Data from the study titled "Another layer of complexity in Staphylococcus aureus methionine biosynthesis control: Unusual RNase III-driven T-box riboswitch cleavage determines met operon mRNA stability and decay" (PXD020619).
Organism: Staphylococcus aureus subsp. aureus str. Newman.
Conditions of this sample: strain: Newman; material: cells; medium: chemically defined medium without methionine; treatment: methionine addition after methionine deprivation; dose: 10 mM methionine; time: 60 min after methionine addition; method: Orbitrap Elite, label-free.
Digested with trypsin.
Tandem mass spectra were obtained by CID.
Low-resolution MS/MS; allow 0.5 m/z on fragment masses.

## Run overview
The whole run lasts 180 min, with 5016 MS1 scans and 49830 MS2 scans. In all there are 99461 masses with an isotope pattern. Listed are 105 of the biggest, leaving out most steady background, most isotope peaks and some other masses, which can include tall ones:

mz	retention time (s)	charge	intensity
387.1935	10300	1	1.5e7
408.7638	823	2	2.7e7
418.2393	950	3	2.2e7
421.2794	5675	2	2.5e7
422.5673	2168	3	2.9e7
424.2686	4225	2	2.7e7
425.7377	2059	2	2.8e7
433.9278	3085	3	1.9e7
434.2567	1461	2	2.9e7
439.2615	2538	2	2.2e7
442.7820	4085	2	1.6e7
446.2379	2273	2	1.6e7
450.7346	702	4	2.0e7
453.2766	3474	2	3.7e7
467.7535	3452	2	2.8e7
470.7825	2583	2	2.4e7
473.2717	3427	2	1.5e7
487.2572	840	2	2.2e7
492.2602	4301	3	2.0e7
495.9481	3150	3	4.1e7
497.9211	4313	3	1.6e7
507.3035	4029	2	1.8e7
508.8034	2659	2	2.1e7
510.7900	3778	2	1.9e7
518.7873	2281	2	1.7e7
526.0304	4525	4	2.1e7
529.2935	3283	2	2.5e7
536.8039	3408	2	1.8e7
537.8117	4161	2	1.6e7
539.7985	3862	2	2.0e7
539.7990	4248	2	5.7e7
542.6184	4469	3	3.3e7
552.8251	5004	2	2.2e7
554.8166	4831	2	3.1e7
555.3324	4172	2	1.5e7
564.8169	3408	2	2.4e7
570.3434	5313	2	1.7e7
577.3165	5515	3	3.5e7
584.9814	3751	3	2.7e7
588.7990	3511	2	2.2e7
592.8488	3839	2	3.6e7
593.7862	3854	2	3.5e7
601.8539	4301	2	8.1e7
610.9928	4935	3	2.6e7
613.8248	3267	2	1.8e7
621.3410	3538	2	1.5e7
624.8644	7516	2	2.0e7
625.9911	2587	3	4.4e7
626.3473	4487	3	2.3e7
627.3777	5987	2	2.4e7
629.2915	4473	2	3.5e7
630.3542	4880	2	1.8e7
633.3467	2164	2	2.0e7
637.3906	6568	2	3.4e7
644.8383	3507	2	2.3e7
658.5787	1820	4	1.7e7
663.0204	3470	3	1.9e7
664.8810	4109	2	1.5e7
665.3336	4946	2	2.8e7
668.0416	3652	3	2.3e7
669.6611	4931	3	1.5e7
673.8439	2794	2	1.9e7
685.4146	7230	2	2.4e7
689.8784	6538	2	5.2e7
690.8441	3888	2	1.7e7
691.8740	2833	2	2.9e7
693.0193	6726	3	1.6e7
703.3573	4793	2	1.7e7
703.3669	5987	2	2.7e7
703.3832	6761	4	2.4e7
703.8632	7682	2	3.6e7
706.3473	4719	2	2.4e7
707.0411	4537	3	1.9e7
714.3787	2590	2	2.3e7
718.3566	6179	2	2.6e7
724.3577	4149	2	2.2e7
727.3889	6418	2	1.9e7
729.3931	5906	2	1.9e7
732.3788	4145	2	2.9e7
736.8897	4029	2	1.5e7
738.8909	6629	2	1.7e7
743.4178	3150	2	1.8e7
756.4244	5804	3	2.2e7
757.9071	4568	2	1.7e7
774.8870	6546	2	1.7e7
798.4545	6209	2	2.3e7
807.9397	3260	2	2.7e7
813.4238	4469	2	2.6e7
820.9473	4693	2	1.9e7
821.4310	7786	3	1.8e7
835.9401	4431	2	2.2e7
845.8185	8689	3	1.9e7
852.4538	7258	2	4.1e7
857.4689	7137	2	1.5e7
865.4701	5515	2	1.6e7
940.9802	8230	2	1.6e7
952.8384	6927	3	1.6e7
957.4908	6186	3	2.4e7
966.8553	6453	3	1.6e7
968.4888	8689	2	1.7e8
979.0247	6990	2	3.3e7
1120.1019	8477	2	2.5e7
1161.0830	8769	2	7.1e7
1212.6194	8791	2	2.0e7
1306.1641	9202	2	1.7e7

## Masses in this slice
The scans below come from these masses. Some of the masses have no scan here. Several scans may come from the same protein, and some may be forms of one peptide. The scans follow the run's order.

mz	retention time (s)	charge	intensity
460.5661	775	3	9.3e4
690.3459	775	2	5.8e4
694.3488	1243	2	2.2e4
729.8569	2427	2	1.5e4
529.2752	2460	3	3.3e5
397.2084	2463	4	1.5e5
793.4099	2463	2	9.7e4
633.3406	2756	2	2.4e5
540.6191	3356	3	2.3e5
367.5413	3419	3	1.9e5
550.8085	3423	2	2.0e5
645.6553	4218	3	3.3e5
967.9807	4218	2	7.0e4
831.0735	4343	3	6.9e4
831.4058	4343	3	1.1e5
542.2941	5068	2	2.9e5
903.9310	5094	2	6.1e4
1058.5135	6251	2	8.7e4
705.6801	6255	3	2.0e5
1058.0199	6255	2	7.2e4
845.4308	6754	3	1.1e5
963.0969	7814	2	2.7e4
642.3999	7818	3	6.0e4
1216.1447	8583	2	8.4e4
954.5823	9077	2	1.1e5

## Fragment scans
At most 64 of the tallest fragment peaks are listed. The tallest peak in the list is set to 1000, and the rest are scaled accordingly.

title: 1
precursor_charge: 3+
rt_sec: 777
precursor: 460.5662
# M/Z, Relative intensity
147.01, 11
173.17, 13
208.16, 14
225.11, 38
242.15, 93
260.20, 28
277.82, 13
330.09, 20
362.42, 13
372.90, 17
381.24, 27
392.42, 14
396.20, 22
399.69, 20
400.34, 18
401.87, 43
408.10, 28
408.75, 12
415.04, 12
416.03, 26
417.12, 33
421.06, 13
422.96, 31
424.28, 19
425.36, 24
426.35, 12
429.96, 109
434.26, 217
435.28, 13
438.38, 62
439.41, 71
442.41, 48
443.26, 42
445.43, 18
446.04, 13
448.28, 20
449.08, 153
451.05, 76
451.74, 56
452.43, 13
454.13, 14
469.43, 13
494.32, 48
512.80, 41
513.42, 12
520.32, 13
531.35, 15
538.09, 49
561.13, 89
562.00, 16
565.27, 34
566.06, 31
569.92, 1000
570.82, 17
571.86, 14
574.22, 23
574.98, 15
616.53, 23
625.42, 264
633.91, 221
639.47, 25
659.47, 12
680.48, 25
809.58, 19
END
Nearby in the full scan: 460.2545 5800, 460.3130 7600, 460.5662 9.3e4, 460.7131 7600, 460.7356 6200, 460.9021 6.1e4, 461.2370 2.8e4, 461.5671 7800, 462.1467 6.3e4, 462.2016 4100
Peak assignments:
381.24	y3 +M(+15.99)SK
494.32	y4 +L
680.48	y6 +DA
512.80	y9 2+ +SKE
569.92	y10 2+ +N
633.91	y11 2+ +Q
242.15	b2 +LQ
225.11	b2-NH3
561.13	y10-H2O 2+ or y10-NH3 2+
Matches: {"LQNSKEDALM(+15.99)SK": 0.99}
Source protein: DNA polymerase I (polA, A0A0H3K8Y7)

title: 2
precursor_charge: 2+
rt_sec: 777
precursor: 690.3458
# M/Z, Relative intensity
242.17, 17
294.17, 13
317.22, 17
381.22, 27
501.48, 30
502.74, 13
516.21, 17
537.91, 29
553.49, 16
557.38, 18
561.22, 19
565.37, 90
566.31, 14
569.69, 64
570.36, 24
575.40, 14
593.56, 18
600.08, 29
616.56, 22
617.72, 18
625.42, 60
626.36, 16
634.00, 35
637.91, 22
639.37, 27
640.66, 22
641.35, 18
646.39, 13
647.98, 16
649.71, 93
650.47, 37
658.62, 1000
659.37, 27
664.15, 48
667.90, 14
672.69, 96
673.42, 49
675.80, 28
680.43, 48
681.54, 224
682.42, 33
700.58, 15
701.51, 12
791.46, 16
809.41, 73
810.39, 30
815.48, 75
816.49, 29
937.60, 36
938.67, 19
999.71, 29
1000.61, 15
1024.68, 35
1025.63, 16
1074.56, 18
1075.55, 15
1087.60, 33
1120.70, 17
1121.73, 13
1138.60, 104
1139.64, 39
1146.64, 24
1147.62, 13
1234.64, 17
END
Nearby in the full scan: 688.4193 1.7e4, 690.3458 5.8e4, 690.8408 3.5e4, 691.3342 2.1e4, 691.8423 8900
The same neutral mass as scan 1, in a different charge state and at about the same time. The peaks in common include that scan's y3, y6 and y11 2+.
Peak assignments:
381.22	y3 +M(+15.99)SK
565.37	y5 +AL
680.43	y6 +D
809.41	y7 +E
937.60	y8 +K
1024.68	y9 +S
1138.60	y10 +N
634.00	y11 2+ +Q
815.48	b7
999.71	b9 +AL
1146.64	b10 +M(+15.99)
681.54	precursor-H2O 2+
566.31	y5 isotope
810.39	y7 isotope
816.49	b7 isotope
938.67	y8 isotope
1000.61	b9 isotope
1025.63	y9 isotope
1139.64	y10 isotope
1147.62	b10 isotope
Matches: {"LQNSKEDALM(+15.99)SK": 0.99}
Source protein: DNA polymerase I (polA, A0A0H3K8Y7)

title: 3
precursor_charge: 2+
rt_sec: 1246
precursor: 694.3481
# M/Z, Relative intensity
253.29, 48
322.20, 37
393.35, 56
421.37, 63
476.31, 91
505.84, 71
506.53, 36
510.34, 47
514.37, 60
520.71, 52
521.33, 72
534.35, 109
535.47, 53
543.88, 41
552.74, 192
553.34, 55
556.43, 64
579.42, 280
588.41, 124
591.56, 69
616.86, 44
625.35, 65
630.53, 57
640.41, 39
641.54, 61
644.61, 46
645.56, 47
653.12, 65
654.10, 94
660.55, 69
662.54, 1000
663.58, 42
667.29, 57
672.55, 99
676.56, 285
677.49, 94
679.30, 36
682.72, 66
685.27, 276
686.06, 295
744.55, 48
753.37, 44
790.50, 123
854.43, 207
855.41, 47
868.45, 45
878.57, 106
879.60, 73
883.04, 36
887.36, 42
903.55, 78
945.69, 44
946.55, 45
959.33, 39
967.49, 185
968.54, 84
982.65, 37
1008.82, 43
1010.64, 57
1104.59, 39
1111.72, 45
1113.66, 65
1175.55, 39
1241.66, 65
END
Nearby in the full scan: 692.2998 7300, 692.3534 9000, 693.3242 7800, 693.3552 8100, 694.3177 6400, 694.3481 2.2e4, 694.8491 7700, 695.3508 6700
Peak assignments:
510.34	y4
625.35	y5 +D
753.37	y6 +Q
854.43	y7 +T
967.49	y8 +I
1104.59	y9 +H
552.74	y9 2+
1175.55	y10 +A
588.41	y10 2+
421.37	b4
534.35	b5 +I
878.57	b8 +TQD
1241.66	b11 +ESM(+15.99)
579.42	y10-H2O 2+
393.35	a4
506.53	a5
685.27	precursor-H2O 2+
855.41	y7 isotope
879.60	b8 isotope
968.54	y8 isotope
Matches: {"VLAHITQDESM(+15.99)K": 0.99}
Source protein: DNA polymerase I (polA, A0A0H3K8Y7)

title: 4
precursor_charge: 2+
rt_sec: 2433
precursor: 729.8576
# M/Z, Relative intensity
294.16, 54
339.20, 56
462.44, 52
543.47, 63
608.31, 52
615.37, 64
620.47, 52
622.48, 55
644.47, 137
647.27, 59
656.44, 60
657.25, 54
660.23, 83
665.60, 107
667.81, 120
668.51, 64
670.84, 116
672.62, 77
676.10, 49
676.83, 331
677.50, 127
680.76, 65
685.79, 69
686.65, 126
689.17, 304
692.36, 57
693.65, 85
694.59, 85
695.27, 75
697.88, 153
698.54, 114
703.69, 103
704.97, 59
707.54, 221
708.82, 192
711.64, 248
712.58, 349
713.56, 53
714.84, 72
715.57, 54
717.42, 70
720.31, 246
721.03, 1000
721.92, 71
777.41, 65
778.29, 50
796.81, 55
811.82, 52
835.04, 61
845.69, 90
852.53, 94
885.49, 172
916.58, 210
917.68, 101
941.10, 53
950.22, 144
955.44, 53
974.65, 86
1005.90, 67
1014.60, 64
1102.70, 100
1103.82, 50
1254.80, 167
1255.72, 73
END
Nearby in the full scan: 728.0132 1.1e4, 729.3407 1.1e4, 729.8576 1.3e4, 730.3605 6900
Peak assignments:
294.16	y2 +FK
916.58	y7
1102.70	y9 +GE
608.31	y10 2+ +I
665.60	y11 2+ +N
339.20	b3-H2O
721.03	precursor-H2O 2+
917.68	y7 isotope
1103.82	y9 isotope
Matches: {"ENIGEPM(+15.99)HQIFK": 0.75}
Source protein: UDP-N-acetylglucosamine 2-epimerase (non-hydrolyzing) (capP, A0A0H3KDG3), if the peptide is right

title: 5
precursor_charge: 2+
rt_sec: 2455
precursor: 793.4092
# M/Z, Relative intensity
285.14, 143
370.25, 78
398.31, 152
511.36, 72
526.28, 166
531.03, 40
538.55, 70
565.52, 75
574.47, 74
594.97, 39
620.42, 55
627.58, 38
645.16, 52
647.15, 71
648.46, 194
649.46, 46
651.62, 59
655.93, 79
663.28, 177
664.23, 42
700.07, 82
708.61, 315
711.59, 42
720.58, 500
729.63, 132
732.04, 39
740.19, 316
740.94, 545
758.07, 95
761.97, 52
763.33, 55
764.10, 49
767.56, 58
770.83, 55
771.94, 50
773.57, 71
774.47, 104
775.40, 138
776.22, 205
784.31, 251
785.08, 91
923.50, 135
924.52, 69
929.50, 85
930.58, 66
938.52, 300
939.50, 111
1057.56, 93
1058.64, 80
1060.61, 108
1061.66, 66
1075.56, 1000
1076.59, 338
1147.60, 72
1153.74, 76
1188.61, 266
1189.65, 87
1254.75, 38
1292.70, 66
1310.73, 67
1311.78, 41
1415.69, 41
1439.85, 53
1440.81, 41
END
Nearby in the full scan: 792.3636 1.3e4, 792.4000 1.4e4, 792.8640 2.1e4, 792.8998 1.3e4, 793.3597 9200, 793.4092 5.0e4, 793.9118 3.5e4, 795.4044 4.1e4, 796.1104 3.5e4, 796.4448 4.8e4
Peak assignments:
526.28	y4
663.28	y5 +H
938.52	y7 +FQ
1075.56	y8 +H
1188.61	y9 +I
594.97	y9 2+
1415.69	y11 +NL
708.61	y11 2+
758.07	y12 2+ +V
285.14	b3 +AVN
398.31	b4 +L
511.36	b5 +I
648.46	b6 +H
923.50	b8 +FQ
1060.61	b9 +H
1147.60	b10 +S
1310.73	b11 +Y
1439.85	b12 +E
720.58	b12 2+
774.47	y6-NH3
1057.56	y8-H2O
1292.70	b11-H2O
370.25	a4
620.42	a6
767.56	a7
784.31	precursor-H2O 2+
649.46	b6 isotope
664.23	y5 isotope
924.52	b8 isotope
939.50	y7 isotope
1061.66	b9 isotope
1076.59	y8 isotope
1189.65	y9 isotope
1311.78	b11 isotope
1440.81	b12 isotope
Matches: {"AVNLIHFQHSYEK": 0.99}
Source protein: Fibrinogen-binding protein (NWMN_1066, A0A0H3KCA1)

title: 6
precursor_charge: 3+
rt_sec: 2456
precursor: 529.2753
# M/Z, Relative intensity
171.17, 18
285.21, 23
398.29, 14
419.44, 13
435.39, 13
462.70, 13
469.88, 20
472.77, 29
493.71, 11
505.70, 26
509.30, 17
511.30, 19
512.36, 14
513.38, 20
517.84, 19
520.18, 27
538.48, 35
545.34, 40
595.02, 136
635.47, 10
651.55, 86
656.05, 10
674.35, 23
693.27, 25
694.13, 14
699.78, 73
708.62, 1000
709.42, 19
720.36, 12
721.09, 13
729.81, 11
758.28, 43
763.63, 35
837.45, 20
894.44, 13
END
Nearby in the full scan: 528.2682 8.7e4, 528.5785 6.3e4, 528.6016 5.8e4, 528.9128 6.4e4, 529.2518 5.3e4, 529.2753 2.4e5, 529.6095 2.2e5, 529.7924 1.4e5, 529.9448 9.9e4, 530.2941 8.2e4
Same neutral mass as scan 5, at another charge and at about the same time. Recurring here: that scan's b3, y9 2+, y11 2+ and y12 2+.
Peak assignments:
538.48	y8 2+
595.02	y9 2+ +I
651.55	y10 2+ +L
708.62	y11 2+ +N
472.77	y11 3+
758.28	y12 2+ +V
505.70	y12 3+
285.21	b3 +AVN
Matches: {"AVNLIHFQHSYEK": 0.99}
Source protein: Fibrinogen-binding protein (NWMN_1066, A0A0H3KCA1)

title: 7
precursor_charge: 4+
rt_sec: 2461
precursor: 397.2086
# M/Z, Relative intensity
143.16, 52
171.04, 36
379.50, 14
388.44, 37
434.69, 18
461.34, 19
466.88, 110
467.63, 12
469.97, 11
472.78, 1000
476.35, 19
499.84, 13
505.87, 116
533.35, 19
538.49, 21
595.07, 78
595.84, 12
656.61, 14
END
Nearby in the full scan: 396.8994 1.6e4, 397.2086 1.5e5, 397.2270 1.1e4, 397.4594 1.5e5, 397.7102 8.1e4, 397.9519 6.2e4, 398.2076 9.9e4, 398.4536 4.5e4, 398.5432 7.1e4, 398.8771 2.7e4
The same neutral mass as scan 6, at another charge and at about the same time. Recurring here: scan 6's y8 2+, y9 2+, y11 3+ and y12 3+.
Peak assignments:
538.49	y8 2+
595.07	y9 2+ +I
472.78	y11 3+ +NL
505.87	y12 3+ +V
171.04	b2 +AV
466.88	y11-H2O 3+
143.16	a2
Matches: {"AVNLIHFQHSYEK": 0.99}
Source protein: Fibrinogen-binding protein (NWMN_1066, A0A0H3KCA1)

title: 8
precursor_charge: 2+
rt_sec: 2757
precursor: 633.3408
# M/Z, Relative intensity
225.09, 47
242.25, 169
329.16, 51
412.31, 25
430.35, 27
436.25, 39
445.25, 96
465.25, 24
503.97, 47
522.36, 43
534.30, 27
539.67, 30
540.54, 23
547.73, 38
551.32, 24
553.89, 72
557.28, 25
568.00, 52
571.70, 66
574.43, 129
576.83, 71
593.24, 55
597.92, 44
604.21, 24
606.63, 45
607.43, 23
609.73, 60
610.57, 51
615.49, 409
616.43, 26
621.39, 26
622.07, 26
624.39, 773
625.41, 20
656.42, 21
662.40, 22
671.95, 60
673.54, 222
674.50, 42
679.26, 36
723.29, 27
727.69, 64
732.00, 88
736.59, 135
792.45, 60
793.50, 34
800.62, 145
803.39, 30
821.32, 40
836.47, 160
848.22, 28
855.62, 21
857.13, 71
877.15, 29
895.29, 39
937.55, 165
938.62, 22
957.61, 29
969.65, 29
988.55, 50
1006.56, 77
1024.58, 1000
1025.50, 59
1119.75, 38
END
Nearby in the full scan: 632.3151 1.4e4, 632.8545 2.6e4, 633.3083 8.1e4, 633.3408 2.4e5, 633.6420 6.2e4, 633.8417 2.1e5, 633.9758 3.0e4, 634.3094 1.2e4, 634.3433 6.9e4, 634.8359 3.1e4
Peak assignments:
445.25	y4
574.43	y5 +E
673.54	y6 +V
836.47	y7 +Y
937.55	y8 +T
1024.58	y9 +S
242.25	b2 +LQ
329.16	b3 +S
430.35	b4 +T
593.24	b5 +Y
821.32	b7 +VE
1119.75	b10 +GLQ
557.28	y5-NH3
656.42	y6-NH3
1006.56	y9-H2O
225.09	b2-NH3
412.31	b4-H2O
803.39	b7-H2O
624.39	precursor-H2O 2+
938.62	y8 isotope
1025.50	y9 isotope
Matches: {"LQSTYVEGLQK": 0.99}
Source protein: DNA polymerase I (polA, A0A0H3K8Y7)

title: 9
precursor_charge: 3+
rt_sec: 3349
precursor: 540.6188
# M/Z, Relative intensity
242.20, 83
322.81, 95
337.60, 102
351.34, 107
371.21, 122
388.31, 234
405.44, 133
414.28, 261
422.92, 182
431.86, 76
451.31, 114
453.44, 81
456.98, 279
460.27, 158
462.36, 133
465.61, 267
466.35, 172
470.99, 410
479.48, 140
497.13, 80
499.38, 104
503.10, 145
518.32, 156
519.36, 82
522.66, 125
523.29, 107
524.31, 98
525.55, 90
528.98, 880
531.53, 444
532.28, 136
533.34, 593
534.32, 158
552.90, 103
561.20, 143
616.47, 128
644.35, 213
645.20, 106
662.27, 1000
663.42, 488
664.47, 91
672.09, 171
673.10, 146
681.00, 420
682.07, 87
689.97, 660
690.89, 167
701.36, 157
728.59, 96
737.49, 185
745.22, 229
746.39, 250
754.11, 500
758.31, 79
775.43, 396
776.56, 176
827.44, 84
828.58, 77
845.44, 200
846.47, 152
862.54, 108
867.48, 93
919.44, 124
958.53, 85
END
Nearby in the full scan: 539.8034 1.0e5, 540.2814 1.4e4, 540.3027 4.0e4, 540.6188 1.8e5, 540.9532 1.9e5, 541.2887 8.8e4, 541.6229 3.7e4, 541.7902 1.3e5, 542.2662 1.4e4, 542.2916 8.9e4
Peak assignments:
561.20	y10 2+
371.21	b3 +EKL
499.38	b4 +Q
479.48	b8 2+
532.28	y5-NH3
Matches: {"EKLQNSKENALMSK": 0.45}
Source protein: a variant or close relative of DNA polymerase I (polA, A0A0H3K8Y7), if the peptide is right

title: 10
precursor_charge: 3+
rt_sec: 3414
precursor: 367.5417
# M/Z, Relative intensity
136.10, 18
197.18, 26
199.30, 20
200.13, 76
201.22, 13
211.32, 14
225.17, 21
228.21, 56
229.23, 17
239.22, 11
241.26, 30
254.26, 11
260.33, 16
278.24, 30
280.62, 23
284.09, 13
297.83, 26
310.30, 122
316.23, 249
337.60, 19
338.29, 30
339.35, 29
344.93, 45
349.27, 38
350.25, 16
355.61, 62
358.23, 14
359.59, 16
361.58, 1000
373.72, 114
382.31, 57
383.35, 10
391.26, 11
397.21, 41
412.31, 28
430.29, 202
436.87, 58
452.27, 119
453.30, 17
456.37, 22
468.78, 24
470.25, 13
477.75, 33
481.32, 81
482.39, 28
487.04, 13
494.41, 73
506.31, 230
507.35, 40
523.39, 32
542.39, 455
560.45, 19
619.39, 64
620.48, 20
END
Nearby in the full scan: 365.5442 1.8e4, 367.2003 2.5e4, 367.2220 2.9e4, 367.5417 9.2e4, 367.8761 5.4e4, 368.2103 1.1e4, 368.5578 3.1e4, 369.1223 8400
Peak assignments:
397.21	y3 +HIK
280.62	y4 2+ +Y
316.23	y5 2+ +A
373.72	y6 2+ +D
430.29	y7 2+ +L
225.17	b2-NH3
452.27	b4-H2O
361.58	precursor-H2O 3+
453.30	b4-H2O isotope
Matches: {"QLLDAYHIK": 0.99}
Source protein: DNA polymerase I (polA, A0A0H3K8Y7)

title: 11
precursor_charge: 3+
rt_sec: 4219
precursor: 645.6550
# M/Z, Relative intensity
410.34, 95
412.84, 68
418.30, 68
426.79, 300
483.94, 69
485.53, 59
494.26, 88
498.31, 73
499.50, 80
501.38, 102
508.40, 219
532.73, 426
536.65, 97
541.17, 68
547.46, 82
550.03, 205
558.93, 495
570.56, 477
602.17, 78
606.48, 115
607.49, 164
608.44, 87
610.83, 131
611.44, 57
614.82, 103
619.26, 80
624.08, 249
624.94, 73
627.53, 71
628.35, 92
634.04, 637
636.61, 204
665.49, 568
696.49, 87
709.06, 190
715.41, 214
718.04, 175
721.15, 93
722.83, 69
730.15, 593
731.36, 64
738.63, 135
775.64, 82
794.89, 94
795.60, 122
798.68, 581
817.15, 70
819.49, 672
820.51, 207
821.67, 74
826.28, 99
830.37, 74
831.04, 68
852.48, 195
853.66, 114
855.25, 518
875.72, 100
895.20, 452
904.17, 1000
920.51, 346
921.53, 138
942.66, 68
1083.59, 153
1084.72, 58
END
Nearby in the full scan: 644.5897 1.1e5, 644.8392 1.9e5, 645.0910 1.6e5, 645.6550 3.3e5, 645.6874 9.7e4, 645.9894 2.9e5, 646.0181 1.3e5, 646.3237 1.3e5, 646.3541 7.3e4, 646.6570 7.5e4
Peak assignments:
819.49	y7
410.34	y7 2+
920.51	y8 +T
1083.59	y9 +Y
610.83	y10 2+ +H
718.04	y12 2+ +VD
775.64	y13 2+ +D
875.72	y15 2+ +VT
904.17	y16 2+ +G
501.38	b5
715.41	b7 +VD
852.48	b8 +H
426.79	b8 2+
508.40	b9 2+ +Y
558.93	b10 2+ +T
738.63	b13 2+ +PDF
794.89	b14 2+ +I
830.37	b15 2+ +A
895.20	b16 2+ +E
709.06	y12-H2O 2+
499.50	b9-H2O 2+
550.03	b10-H2O 2+
607.49	b11 2+ or y5
820.51	y7 isotope
853.66	b8 isotope
921.53	y8 isotope
1084.72	y9 isotope
Matches: {"KGVTDVDHYTPDFIAEK": 0.99}
Source protein: DNA polymerase I (polA, A0A0H3K8Y7)

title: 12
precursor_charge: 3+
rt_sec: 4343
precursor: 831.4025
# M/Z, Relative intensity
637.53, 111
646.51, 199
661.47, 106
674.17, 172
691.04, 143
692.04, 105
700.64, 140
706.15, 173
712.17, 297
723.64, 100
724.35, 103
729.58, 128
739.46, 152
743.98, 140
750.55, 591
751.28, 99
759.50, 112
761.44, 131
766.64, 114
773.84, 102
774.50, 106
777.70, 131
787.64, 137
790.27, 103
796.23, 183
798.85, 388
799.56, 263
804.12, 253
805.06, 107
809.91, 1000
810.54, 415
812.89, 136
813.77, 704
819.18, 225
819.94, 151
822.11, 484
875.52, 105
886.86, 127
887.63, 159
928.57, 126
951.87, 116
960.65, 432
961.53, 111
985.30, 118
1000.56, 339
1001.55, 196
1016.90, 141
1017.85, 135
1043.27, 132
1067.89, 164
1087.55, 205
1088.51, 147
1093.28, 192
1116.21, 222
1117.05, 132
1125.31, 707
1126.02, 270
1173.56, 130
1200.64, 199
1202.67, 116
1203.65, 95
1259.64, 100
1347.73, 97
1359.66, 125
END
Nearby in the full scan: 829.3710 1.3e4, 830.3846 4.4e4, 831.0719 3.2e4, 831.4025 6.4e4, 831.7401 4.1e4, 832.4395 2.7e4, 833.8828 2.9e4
Peak assignments:
887.63	y14 2+
960.65	y15 2+ +M(+15.99)
1125.31	y18 2+ +DTL
1200.64	b10
1173.56	b19 2+
759.50	y6-H2O or y12-H2O 2+
Matches: {"LEDTLM(+15.99)THQDEQ(+0.98)QEKIELFK": 0.25, "LEDTLM(+15.99)THQ(+0.98)DEQQEKIELFK": 0.25, "LEDTLM(+15.99)THQDEQQ(+0.98)EKIELFK": 0.20, "LEDTLM(+15.99)THQDEQQEKIELFK as its M+1 isotope": 0.20}
Source protein: DNA polymerase I (polA, A0A0H3K8Y7)

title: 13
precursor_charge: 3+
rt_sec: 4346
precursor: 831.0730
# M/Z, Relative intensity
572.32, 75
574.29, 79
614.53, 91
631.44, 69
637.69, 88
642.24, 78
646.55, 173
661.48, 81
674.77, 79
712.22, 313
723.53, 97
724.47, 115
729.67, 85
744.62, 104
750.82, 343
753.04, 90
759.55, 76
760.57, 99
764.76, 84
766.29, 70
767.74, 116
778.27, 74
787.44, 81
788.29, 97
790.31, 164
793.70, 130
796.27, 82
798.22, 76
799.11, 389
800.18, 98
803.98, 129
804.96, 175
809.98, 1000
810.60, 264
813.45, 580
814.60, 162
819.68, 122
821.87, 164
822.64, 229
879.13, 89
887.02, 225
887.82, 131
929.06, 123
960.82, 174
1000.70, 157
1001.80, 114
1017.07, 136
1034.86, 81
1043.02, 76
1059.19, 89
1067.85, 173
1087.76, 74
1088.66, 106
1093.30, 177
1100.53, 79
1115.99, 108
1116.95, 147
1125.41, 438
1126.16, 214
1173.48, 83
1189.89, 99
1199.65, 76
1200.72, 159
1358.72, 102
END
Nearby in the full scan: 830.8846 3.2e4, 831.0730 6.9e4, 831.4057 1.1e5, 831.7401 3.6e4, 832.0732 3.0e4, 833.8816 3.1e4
Peak assignments:
646.55	y10 2+
887.02	y14 2+
960.82	y15 2+ +M(+15.99)
1017.07	y16 2+ +L
1067.85	y17 2+ +T
712.22	y17 3+
1125.41	y18 2+ +D
750.82	y18 3+
1189.89	y19 2+ +E
572.32	b5
729.67	b12 2+
1043.02	b17 2+
631.44	y5-H2O
793.70	b13 2+ or y19 3+
Matches: {"LEDTLM(+15.99)THQDEQQEKIELFK": 0.99}
Source protein: DNA polymerase I (polA, A0A0H3K8Y7)

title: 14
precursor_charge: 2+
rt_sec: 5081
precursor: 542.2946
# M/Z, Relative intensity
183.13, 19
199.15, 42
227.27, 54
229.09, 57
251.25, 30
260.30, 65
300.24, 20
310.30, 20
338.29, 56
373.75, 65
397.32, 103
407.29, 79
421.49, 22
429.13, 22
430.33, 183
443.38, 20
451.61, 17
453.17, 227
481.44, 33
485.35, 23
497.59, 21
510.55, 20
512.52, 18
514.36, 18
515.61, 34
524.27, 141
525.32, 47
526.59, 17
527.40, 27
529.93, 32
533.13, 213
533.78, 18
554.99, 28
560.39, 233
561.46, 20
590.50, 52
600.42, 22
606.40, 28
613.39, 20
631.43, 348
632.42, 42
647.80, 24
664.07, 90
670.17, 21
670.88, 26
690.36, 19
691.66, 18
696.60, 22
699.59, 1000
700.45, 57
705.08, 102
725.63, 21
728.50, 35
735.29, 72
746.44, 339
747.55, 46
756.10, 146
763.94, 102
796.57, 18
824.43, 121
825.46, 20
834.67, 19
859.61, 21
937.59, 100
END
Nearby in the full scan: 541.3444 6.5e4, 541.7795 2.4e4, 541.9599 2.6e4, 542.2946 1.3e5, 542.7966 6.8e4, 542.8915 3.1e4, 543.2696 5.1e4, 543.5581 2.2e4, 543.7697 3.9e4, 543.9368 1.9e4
Against scan 10, the neutral mass is about 17.03 Da lighter. Recurring here: scan 10's y3, y6 2+ and y7 2+.
Peak assignments:
260.30	y2 +IK
397.32	y3 +H
560.39	y4 +Y
631.43	y5 +A
746.44	y6 +D
373.75	y6 2+
859.61	y7 +L
430.33	y7 2+
338.29	b3 +(-17.03)-QLL
453.17	b4 +D
524.27	b5 +A
824.43	b7 +YH
937.59	b8 +I
613.39	y5-H2O
728.50	y6-H2O
310.30	a3
533.13	precursor-H2O 2+
525.32	b5 isotope
561.46	y4 isotope
632.42	y5 isotope
747.55	y6 isotope
825.46	b7 isotope
Matches: {"(-17.03)-QLLDAYHIK": 0.99}
Source protein: DNA polymerase I (polA, A0A0H3K8Y7)

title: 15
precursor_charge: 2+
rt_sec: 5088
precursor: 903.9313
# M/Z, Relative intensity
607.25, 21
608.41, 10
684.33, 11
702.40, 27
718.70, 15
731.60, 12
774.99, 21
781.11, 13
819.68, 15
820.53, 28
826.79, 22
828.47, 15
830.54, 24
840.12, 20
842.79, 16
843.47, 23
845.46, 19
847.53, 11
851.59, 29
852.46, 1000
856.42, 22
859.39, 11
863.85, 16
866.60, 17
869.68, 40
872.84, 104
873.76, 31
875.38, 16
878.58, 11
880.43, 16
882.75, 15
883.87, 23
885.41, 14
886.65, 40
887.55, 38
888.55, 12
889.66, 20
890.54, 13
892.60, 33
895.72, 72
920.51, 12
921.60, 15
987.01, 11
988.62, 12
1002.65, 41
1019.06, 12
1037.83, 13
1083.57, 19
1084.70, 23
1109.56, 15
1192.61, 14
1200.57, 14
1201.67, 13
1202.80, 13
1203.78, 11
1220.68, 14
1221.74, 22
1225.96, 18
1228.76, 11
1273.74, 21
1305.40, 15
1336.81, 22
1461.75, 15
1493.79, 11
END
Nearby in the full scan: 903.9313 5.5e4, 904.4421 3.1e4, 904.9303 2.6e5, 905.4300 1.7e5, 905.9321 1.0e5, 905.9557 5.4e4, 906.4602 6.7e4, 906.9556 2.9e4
Peak assignments:
607.25	y5
608.41	y5 isotope
Matches: {"GVTDVDHYTPDFIAEK": 0.90}
Source protein: DNA polymerase I (polA, A0A0H3K8Y7)

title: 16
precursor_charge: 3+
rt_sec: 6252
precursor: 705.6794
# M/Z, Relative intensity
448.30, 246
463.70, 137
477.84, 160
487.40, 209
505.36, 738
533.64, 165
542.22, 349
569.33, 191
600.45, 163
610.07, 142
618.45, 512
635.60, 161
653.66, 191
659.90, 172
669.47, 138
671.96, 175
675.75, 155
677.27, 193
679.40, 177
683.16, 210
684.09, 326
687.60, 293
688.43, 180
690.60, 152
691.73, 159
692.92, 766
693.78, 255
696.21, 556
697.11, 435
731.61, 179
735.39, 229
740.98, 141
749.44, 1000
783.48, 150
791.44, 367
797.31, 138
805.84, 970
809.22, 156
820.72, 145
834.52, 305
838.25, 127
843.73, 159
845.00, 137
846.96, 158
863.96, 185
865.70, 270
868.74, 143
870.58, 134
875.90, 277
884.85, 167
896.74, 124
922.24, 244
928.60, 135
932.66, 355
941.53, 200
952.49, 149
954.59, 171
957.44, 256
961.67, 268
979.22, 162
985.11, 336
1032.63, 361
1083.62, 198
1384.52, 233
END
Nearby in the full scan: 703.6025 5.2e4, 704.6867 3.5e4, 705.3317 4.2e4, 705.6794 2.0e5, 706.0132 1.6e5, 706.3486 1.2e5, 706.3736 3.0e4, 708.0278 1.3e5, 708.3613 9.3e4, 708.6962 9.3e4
Peak assignments:
448.30	y4
505.36	y5 +G
618.45	y6 +I
731.61	y7 +I
961.67	y9 +DD
1032.63	y10 +A
791.44	b6
954.59	b7 +Y
477.84	b7 2+
1083.62	b8 +E
542.22	b8 2+
635.60	b10 2+ +AD
692.92	b11 2+ +D
749.44	b12 2+ +I
805.84	b13 2+ +I
941.53	b16 2+ +GTL
985.11	b17 2+ +S
487.40	y5-H2O
600.45	y6-H2O
932.66	b16-H2O 2+
Matches: {"RYELDNYEADDIIGTLSK": 0.99}
Source protein: DNA polymerase I (polA, A0A0H3K8Y7)

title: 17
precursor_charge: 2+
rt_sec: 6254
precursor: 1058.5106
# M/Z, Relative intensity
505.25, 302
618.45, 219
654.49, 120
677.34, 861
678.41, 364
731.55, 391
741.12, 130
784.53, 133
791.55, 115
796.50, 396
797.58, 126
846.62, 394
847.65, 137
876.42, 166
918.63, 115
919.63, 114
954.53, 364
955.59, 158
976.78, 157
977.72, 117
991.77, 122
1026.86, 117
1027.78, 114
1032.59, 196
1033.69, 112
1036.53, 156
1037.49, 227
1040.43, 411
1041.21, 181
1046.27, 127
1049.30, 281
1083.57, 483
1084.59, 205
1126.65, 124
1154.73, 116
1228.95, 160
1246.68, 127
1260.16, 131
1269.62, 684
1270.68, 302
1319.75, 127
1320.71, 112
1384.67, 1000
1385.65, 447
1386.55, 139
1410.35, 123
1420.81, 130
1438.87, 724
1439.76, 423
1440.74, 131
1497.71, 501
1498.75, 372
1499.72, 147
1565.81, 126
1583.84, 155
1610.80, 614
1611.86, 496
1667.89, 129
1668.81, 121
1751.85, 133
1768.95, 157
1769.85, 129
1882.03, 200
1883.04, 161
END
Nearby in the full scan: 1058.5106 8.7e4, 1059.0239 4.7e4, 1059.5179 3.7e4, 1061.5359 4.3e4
Peak assignments:
505.25	y5
618.45	y6 +I
731.55	y7 +I
846.62	y8 +D
1032.59	y10 +AD
1438.87	y13 +NYE
677.34	b5
791.55	b6 +N
954.53	b7 +Y
1083.57	b8 +E
1154.73	b9 +A
1269.62	b10 +D
1384.67	b11 +D
1497.71	b12 +I
1610.80	b13 +I
1667.89	b14 +G
1768.95	b15 +T
1882.03	b16 +L
1420.81	y13-H2O
1751.85	b15-NH3
1049.30	precursor-H2O 2+
678.41	b5 isotope
847.65	y8 isotope
955.59	b7 isotope
1033.69	y10 isotope
1084.59	b8 isotope
1270.68	b10 isotope
1385.65	b11 isotope
1439.76	y13 isotope
1498.75	b12 isotope
1611.86	b13 isotope
1668.81	b14 isotope
1769.85	b15 isotope
1883.04	b16 isotope
Matches: {"RYELDNYEADDIIGTLSK as its M+1 isotope": 0.85}
Source protein: DNA polymerase I (polA, A0A0H3K8Y7)

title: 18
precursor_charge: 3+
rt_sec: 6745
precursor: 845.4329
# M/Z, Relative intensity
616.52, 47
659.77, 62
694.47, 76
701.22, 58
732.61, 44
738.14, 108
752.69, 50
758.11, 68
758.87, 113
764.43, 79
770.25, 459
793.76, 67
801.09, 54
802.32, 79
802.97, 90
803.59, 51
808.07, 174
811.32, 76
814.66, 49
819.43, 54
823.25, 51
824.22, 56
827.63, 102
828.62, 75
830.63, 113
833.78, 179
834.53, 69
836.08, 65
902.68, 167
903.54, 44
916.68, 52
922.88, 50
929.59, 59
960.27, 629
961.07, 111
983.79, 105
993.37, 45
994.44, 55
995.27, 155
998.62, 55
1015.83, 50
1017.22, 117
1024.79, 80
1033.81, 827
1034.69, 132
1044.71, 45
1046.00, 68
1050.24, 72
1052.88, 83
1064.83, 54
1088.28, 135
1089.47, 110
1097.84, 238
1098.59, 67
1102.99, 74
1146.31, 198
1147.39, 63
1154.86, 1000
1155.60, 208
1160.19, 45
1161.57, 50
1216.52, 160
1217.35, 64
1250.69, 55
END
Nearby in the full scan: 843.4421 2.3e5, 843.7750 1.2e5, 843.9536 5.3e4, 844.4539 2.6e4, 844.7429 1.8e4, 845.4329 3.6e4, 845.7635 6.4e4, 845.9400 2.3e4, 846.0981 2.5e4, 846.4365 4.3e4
Peak assignments:
1155.60	y10
738.14	y13 2+ +GVY
902.68	y16 2+ +TVE
960.27	y17 2+ +D
1033.81	y18 2+ +F
1097.84	y19 2+ +Q
1154.86	y20 2+ +N
770.25	y20 3+
808.07	y21 3+ +L
1216.52	b11
1217.35	b11 isotope
Matches: {"LLNQFDTVEGVYEHLDEISGKK": 0.90}
Source protein: DNA polymerase I (polA, A0A0H3K8Y7)

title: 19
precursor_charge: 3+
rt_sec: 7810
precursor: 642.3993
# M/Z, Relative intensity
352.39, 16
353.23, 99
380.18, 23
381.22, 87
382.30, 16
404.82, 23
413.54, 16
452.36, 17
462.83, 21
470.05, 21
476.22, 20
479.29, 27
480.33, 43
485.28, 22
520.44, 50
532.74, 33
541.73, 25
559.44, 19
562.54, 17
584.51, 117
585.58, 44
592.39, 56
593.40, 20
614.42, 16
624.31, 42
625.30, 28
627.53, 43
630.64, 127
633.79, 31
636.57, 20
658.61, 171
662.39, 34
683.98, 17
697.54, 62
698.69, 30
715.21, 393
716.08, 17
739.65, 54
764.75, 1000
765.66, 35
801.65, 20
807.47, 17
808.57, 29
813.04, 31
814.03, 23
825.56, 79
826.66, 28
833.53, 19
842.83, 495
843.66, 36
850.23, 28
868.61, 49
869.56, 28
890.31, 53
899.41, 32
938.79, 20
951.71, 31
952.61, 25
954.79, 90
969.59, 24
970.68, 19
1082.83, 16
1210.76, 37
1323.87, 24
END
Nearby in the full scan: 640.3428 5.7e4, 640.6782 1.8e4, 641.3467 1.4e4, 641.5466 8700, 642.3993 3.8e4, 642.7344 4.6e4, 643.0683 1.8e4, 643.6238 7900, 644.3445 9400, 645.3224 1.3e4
Peak assignments:
584.51	y5
697.54	y6 +L
825.56	y7 +Q
938.79	y8 +L
470.05	y8 2+
520.44	y9 2+ +T
658.61	y11 2+ +FE
715.21	y12 2+ +L
764.75	y13 2+ +V
842.83	y15 2+ +GV
808.57	y7-NH3
380.18	b4-H2O
381.22	b4-NH3
479.29	b5-H2O
480.33	b5-NH3
592.39	b6-H2O
868.61	b8-H2O
969.59	b9-H2O
1210.76	b11-H2O
1323.87	b12-H2O
382.30	b4-NH3 isotope
585.58	y5 isotope
593.40	b6-H2O isotope
698.69	y6 isotope
826.66	y7 isotope
970.68	b9-H2O isotope
Matches: {"QLGVVLFETLQLPVIKK": 0.99}
Source protein: DNA polymerase I (polA, A0A0H3K8Y7)

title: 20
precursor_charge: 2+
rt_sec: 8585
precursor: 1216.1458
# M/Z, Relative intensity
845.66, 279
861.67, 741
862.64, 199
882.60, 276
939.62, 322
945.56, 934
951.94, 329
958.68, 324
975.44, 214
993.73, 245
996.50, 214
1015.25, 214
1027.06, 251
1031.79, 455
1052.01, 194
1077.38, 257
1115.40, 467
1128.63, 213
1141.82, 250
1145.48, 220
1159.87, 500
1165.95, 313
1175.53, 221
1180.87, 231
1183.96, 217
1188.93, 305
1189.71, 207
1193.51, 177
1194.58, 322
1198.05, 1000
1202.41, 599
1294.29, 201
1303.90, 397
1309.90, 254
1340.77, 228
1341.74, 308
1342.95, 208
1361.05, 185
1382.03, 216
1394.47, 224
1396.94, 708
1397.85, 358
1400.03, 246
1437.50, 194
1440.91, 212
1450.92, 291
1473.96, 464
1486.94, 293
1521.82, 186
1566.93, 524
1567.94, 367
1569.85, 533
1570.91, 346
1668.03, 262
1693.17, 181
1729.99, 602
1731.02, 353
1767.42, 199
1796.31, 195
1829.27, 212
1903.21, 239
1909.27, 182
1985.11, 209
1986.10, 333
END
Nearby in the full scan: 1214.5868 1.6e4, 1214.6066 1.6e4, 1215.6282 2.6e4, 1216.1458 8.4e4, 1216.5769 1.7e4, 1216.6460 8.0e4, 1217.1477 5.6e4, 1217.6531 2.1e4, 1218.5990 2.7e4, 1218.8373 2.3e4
Peak assignments:
861.67	y8
1031.79	y10 +GL
1194.58	y11 +Y
1309.90	y12 +D
1396.94	y13 +S
1566.93	y15 +GI
1729.99	y16 +Y
1829.27	y17 +V
1400.03	b13
1569.85	b15 +GL
1985.11	b19
862.64	y8 isotope
1397.85	y13 isotope
1567.94	y15 isotope
1570.91	b15 isotope
1731.02	y16 isotope
Matches: {"AVNFGIVYGISDYGLSQSLGITR as its M+1 isotope": 0.90}
Source protein: DNA polymerase I (polA, A0A0H3K8Y7)

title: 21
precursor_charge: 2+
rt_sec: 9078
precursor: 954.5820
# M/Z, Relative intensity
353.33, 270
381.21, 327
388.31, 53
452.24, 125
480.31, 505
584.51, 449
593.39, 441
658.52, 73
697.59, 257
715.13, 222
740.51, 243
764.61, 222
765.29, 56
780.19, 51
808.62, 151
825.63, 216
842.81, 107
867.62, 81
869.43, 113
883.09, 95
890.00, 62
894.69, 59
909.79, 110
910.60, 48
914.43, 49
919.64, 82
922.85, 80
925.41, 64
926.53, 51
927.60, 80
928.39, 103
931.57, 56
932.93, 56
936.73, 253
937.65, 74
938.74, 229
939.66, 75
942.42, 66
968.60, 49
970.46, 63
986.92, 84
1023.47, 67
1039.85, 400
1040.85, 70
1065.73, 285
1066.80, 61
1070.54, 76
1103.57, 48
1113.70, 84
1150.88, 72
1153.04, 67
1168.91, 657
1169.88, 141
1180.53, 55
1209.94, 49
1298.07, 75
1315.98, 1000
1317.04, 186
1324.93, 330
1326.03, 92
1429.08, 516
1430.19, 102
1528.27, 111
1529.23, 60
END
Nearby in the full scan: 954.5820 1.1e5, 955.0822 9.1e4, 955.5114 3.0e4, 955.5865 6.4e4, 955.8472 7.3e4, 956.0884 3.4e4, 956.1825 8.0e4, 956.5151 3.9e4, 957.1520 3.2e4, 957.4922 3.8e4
Relative to scan 19, this peptide measures about 17.03 Da lighter. Recurring here: that scan's y5, y6, y7, y8, y11 2+, y12 2+, y13 2+ and y15 2+.
Peak assignments:
388.31	y3 +IKK
584.51	y5 +PV
697.59	y6 +L
825.63	y7 +Q
938.74	y8 +L
1039.85	y9 +T
1168.91	y10 +E
1315.98	y11 +F
658.52	y11 2+
1429.08	y12 +L
715.13	y12 2+
1528.27	y13 +V
764.61	y13 2+
842.81	y15 2+ +GV
381.21	b4
480.31	b5 +V
593.39	b6 +L
740.51	b7 +F
869.43	b8 +E
970.46	b9 +T
1324.93	b12 +LQL
808.62	y7-NH3
1150.88	y10-H2O
1298.07	y11-H2O
1065.73	b10-H2O
353.33	a4
452.24	a5
939.66	y8 isotope
1040.85	y9 isotope
1169.88	y10 isotope
1317.04	y11 isotope
1326.03	b12 isotope
1430.19	y12 isotope
1529.23	y13 isotope
Matches: {"(-17.03)-QLGVVLFETLQLPVIKK": 0.99}
Source protein: DNA polymerase I (polA, A0A0H3K8Y7)

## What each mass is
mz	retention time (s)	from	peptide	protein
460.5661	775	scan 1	LQNSKEDALM(+15.99)SK	polA
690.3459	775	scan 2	LQNSKEDALM(+15.99)SK	polA
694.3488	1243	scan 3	VLAHITQDESM(+15.99)K	polA
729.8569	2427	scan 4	ENIGEPM(+15.99)HQIFK (uncertain)	capP, if the peptide is right
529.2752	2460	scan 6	AVNLIHFQHSYEK	Fibrinogen-binding protein (A0A0H3KCA1)
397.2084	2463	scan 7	AVNLIHFQHSYEK	Fibrinogen-binding protein (A0A0H3KCA1)
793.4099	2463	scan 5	AVNLIHFQHSYEK	Fibrinogen-binding protein (A0A0H3KCA1)
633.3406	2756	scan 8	LQSTYVEGLQK	polA
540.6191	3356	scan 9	EKLQNSKENALMSK (only a guess)	a variant or close relative of polA, if the peptide is right
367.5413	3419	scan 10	QLLDAYHIK	polA
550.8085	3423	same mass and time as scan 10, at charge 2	QLLDAYHIK	polA
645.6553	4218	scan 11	KGVTDVDHYTPDFIAEK	polA
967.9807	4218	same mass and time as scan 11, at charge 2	KGVTDVDHYTPDFIAEK	polA
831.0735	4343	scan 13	LEDTLM(+15.99)THQDEQQEKIELFK	polA
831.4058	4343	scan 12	LEDTLM(+15.99)THQDEQ(+0.98)QEKIELFK (modification uncertain)	polA
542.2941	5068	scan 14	(-17.03)-QLLDAYHIK	polA
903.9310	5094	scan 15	GVTDVDHYTPDFIAEK	polA
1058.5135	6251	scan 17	RYELDNYEADDIIGTLSK as its M+1 isotope	polA
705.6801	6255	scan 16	RYELDNYEADDIIGTLSK	polA
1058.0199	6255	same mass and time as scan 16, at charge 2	RYELDNYEADDIIGTLSK	polA
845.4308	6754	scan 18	LLNQFDTVEGVYEHLDEISGKK	polA
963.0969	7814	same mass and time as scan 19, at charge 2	QLGVVLFETLQLPVIKK	polA
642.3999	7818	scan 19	QLGVVLFETLQLPVIKK	polA
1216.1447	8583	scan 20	AVNFGIVYGISDYGLSQSLGITR as its M+1 isotope	polA
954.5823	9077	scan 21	(-17.03)-QLGVVLFETLQLPVIKK	polA

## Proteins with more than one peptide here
- Scans 1, 2, 3, 8, 10, 11, 12, 13, 14, 15, 16, 17, 18, 19, 20 and 21: 11 peptides of DNA polymerase I (polA, A0A0H3K8Y7). These scans cover residues 92-118, 151-167, 204-225, 230-241, 256-275, 534-550, 584-594, 661-672 and 707-729 of its 876 residues. Scan 9 may belong here too.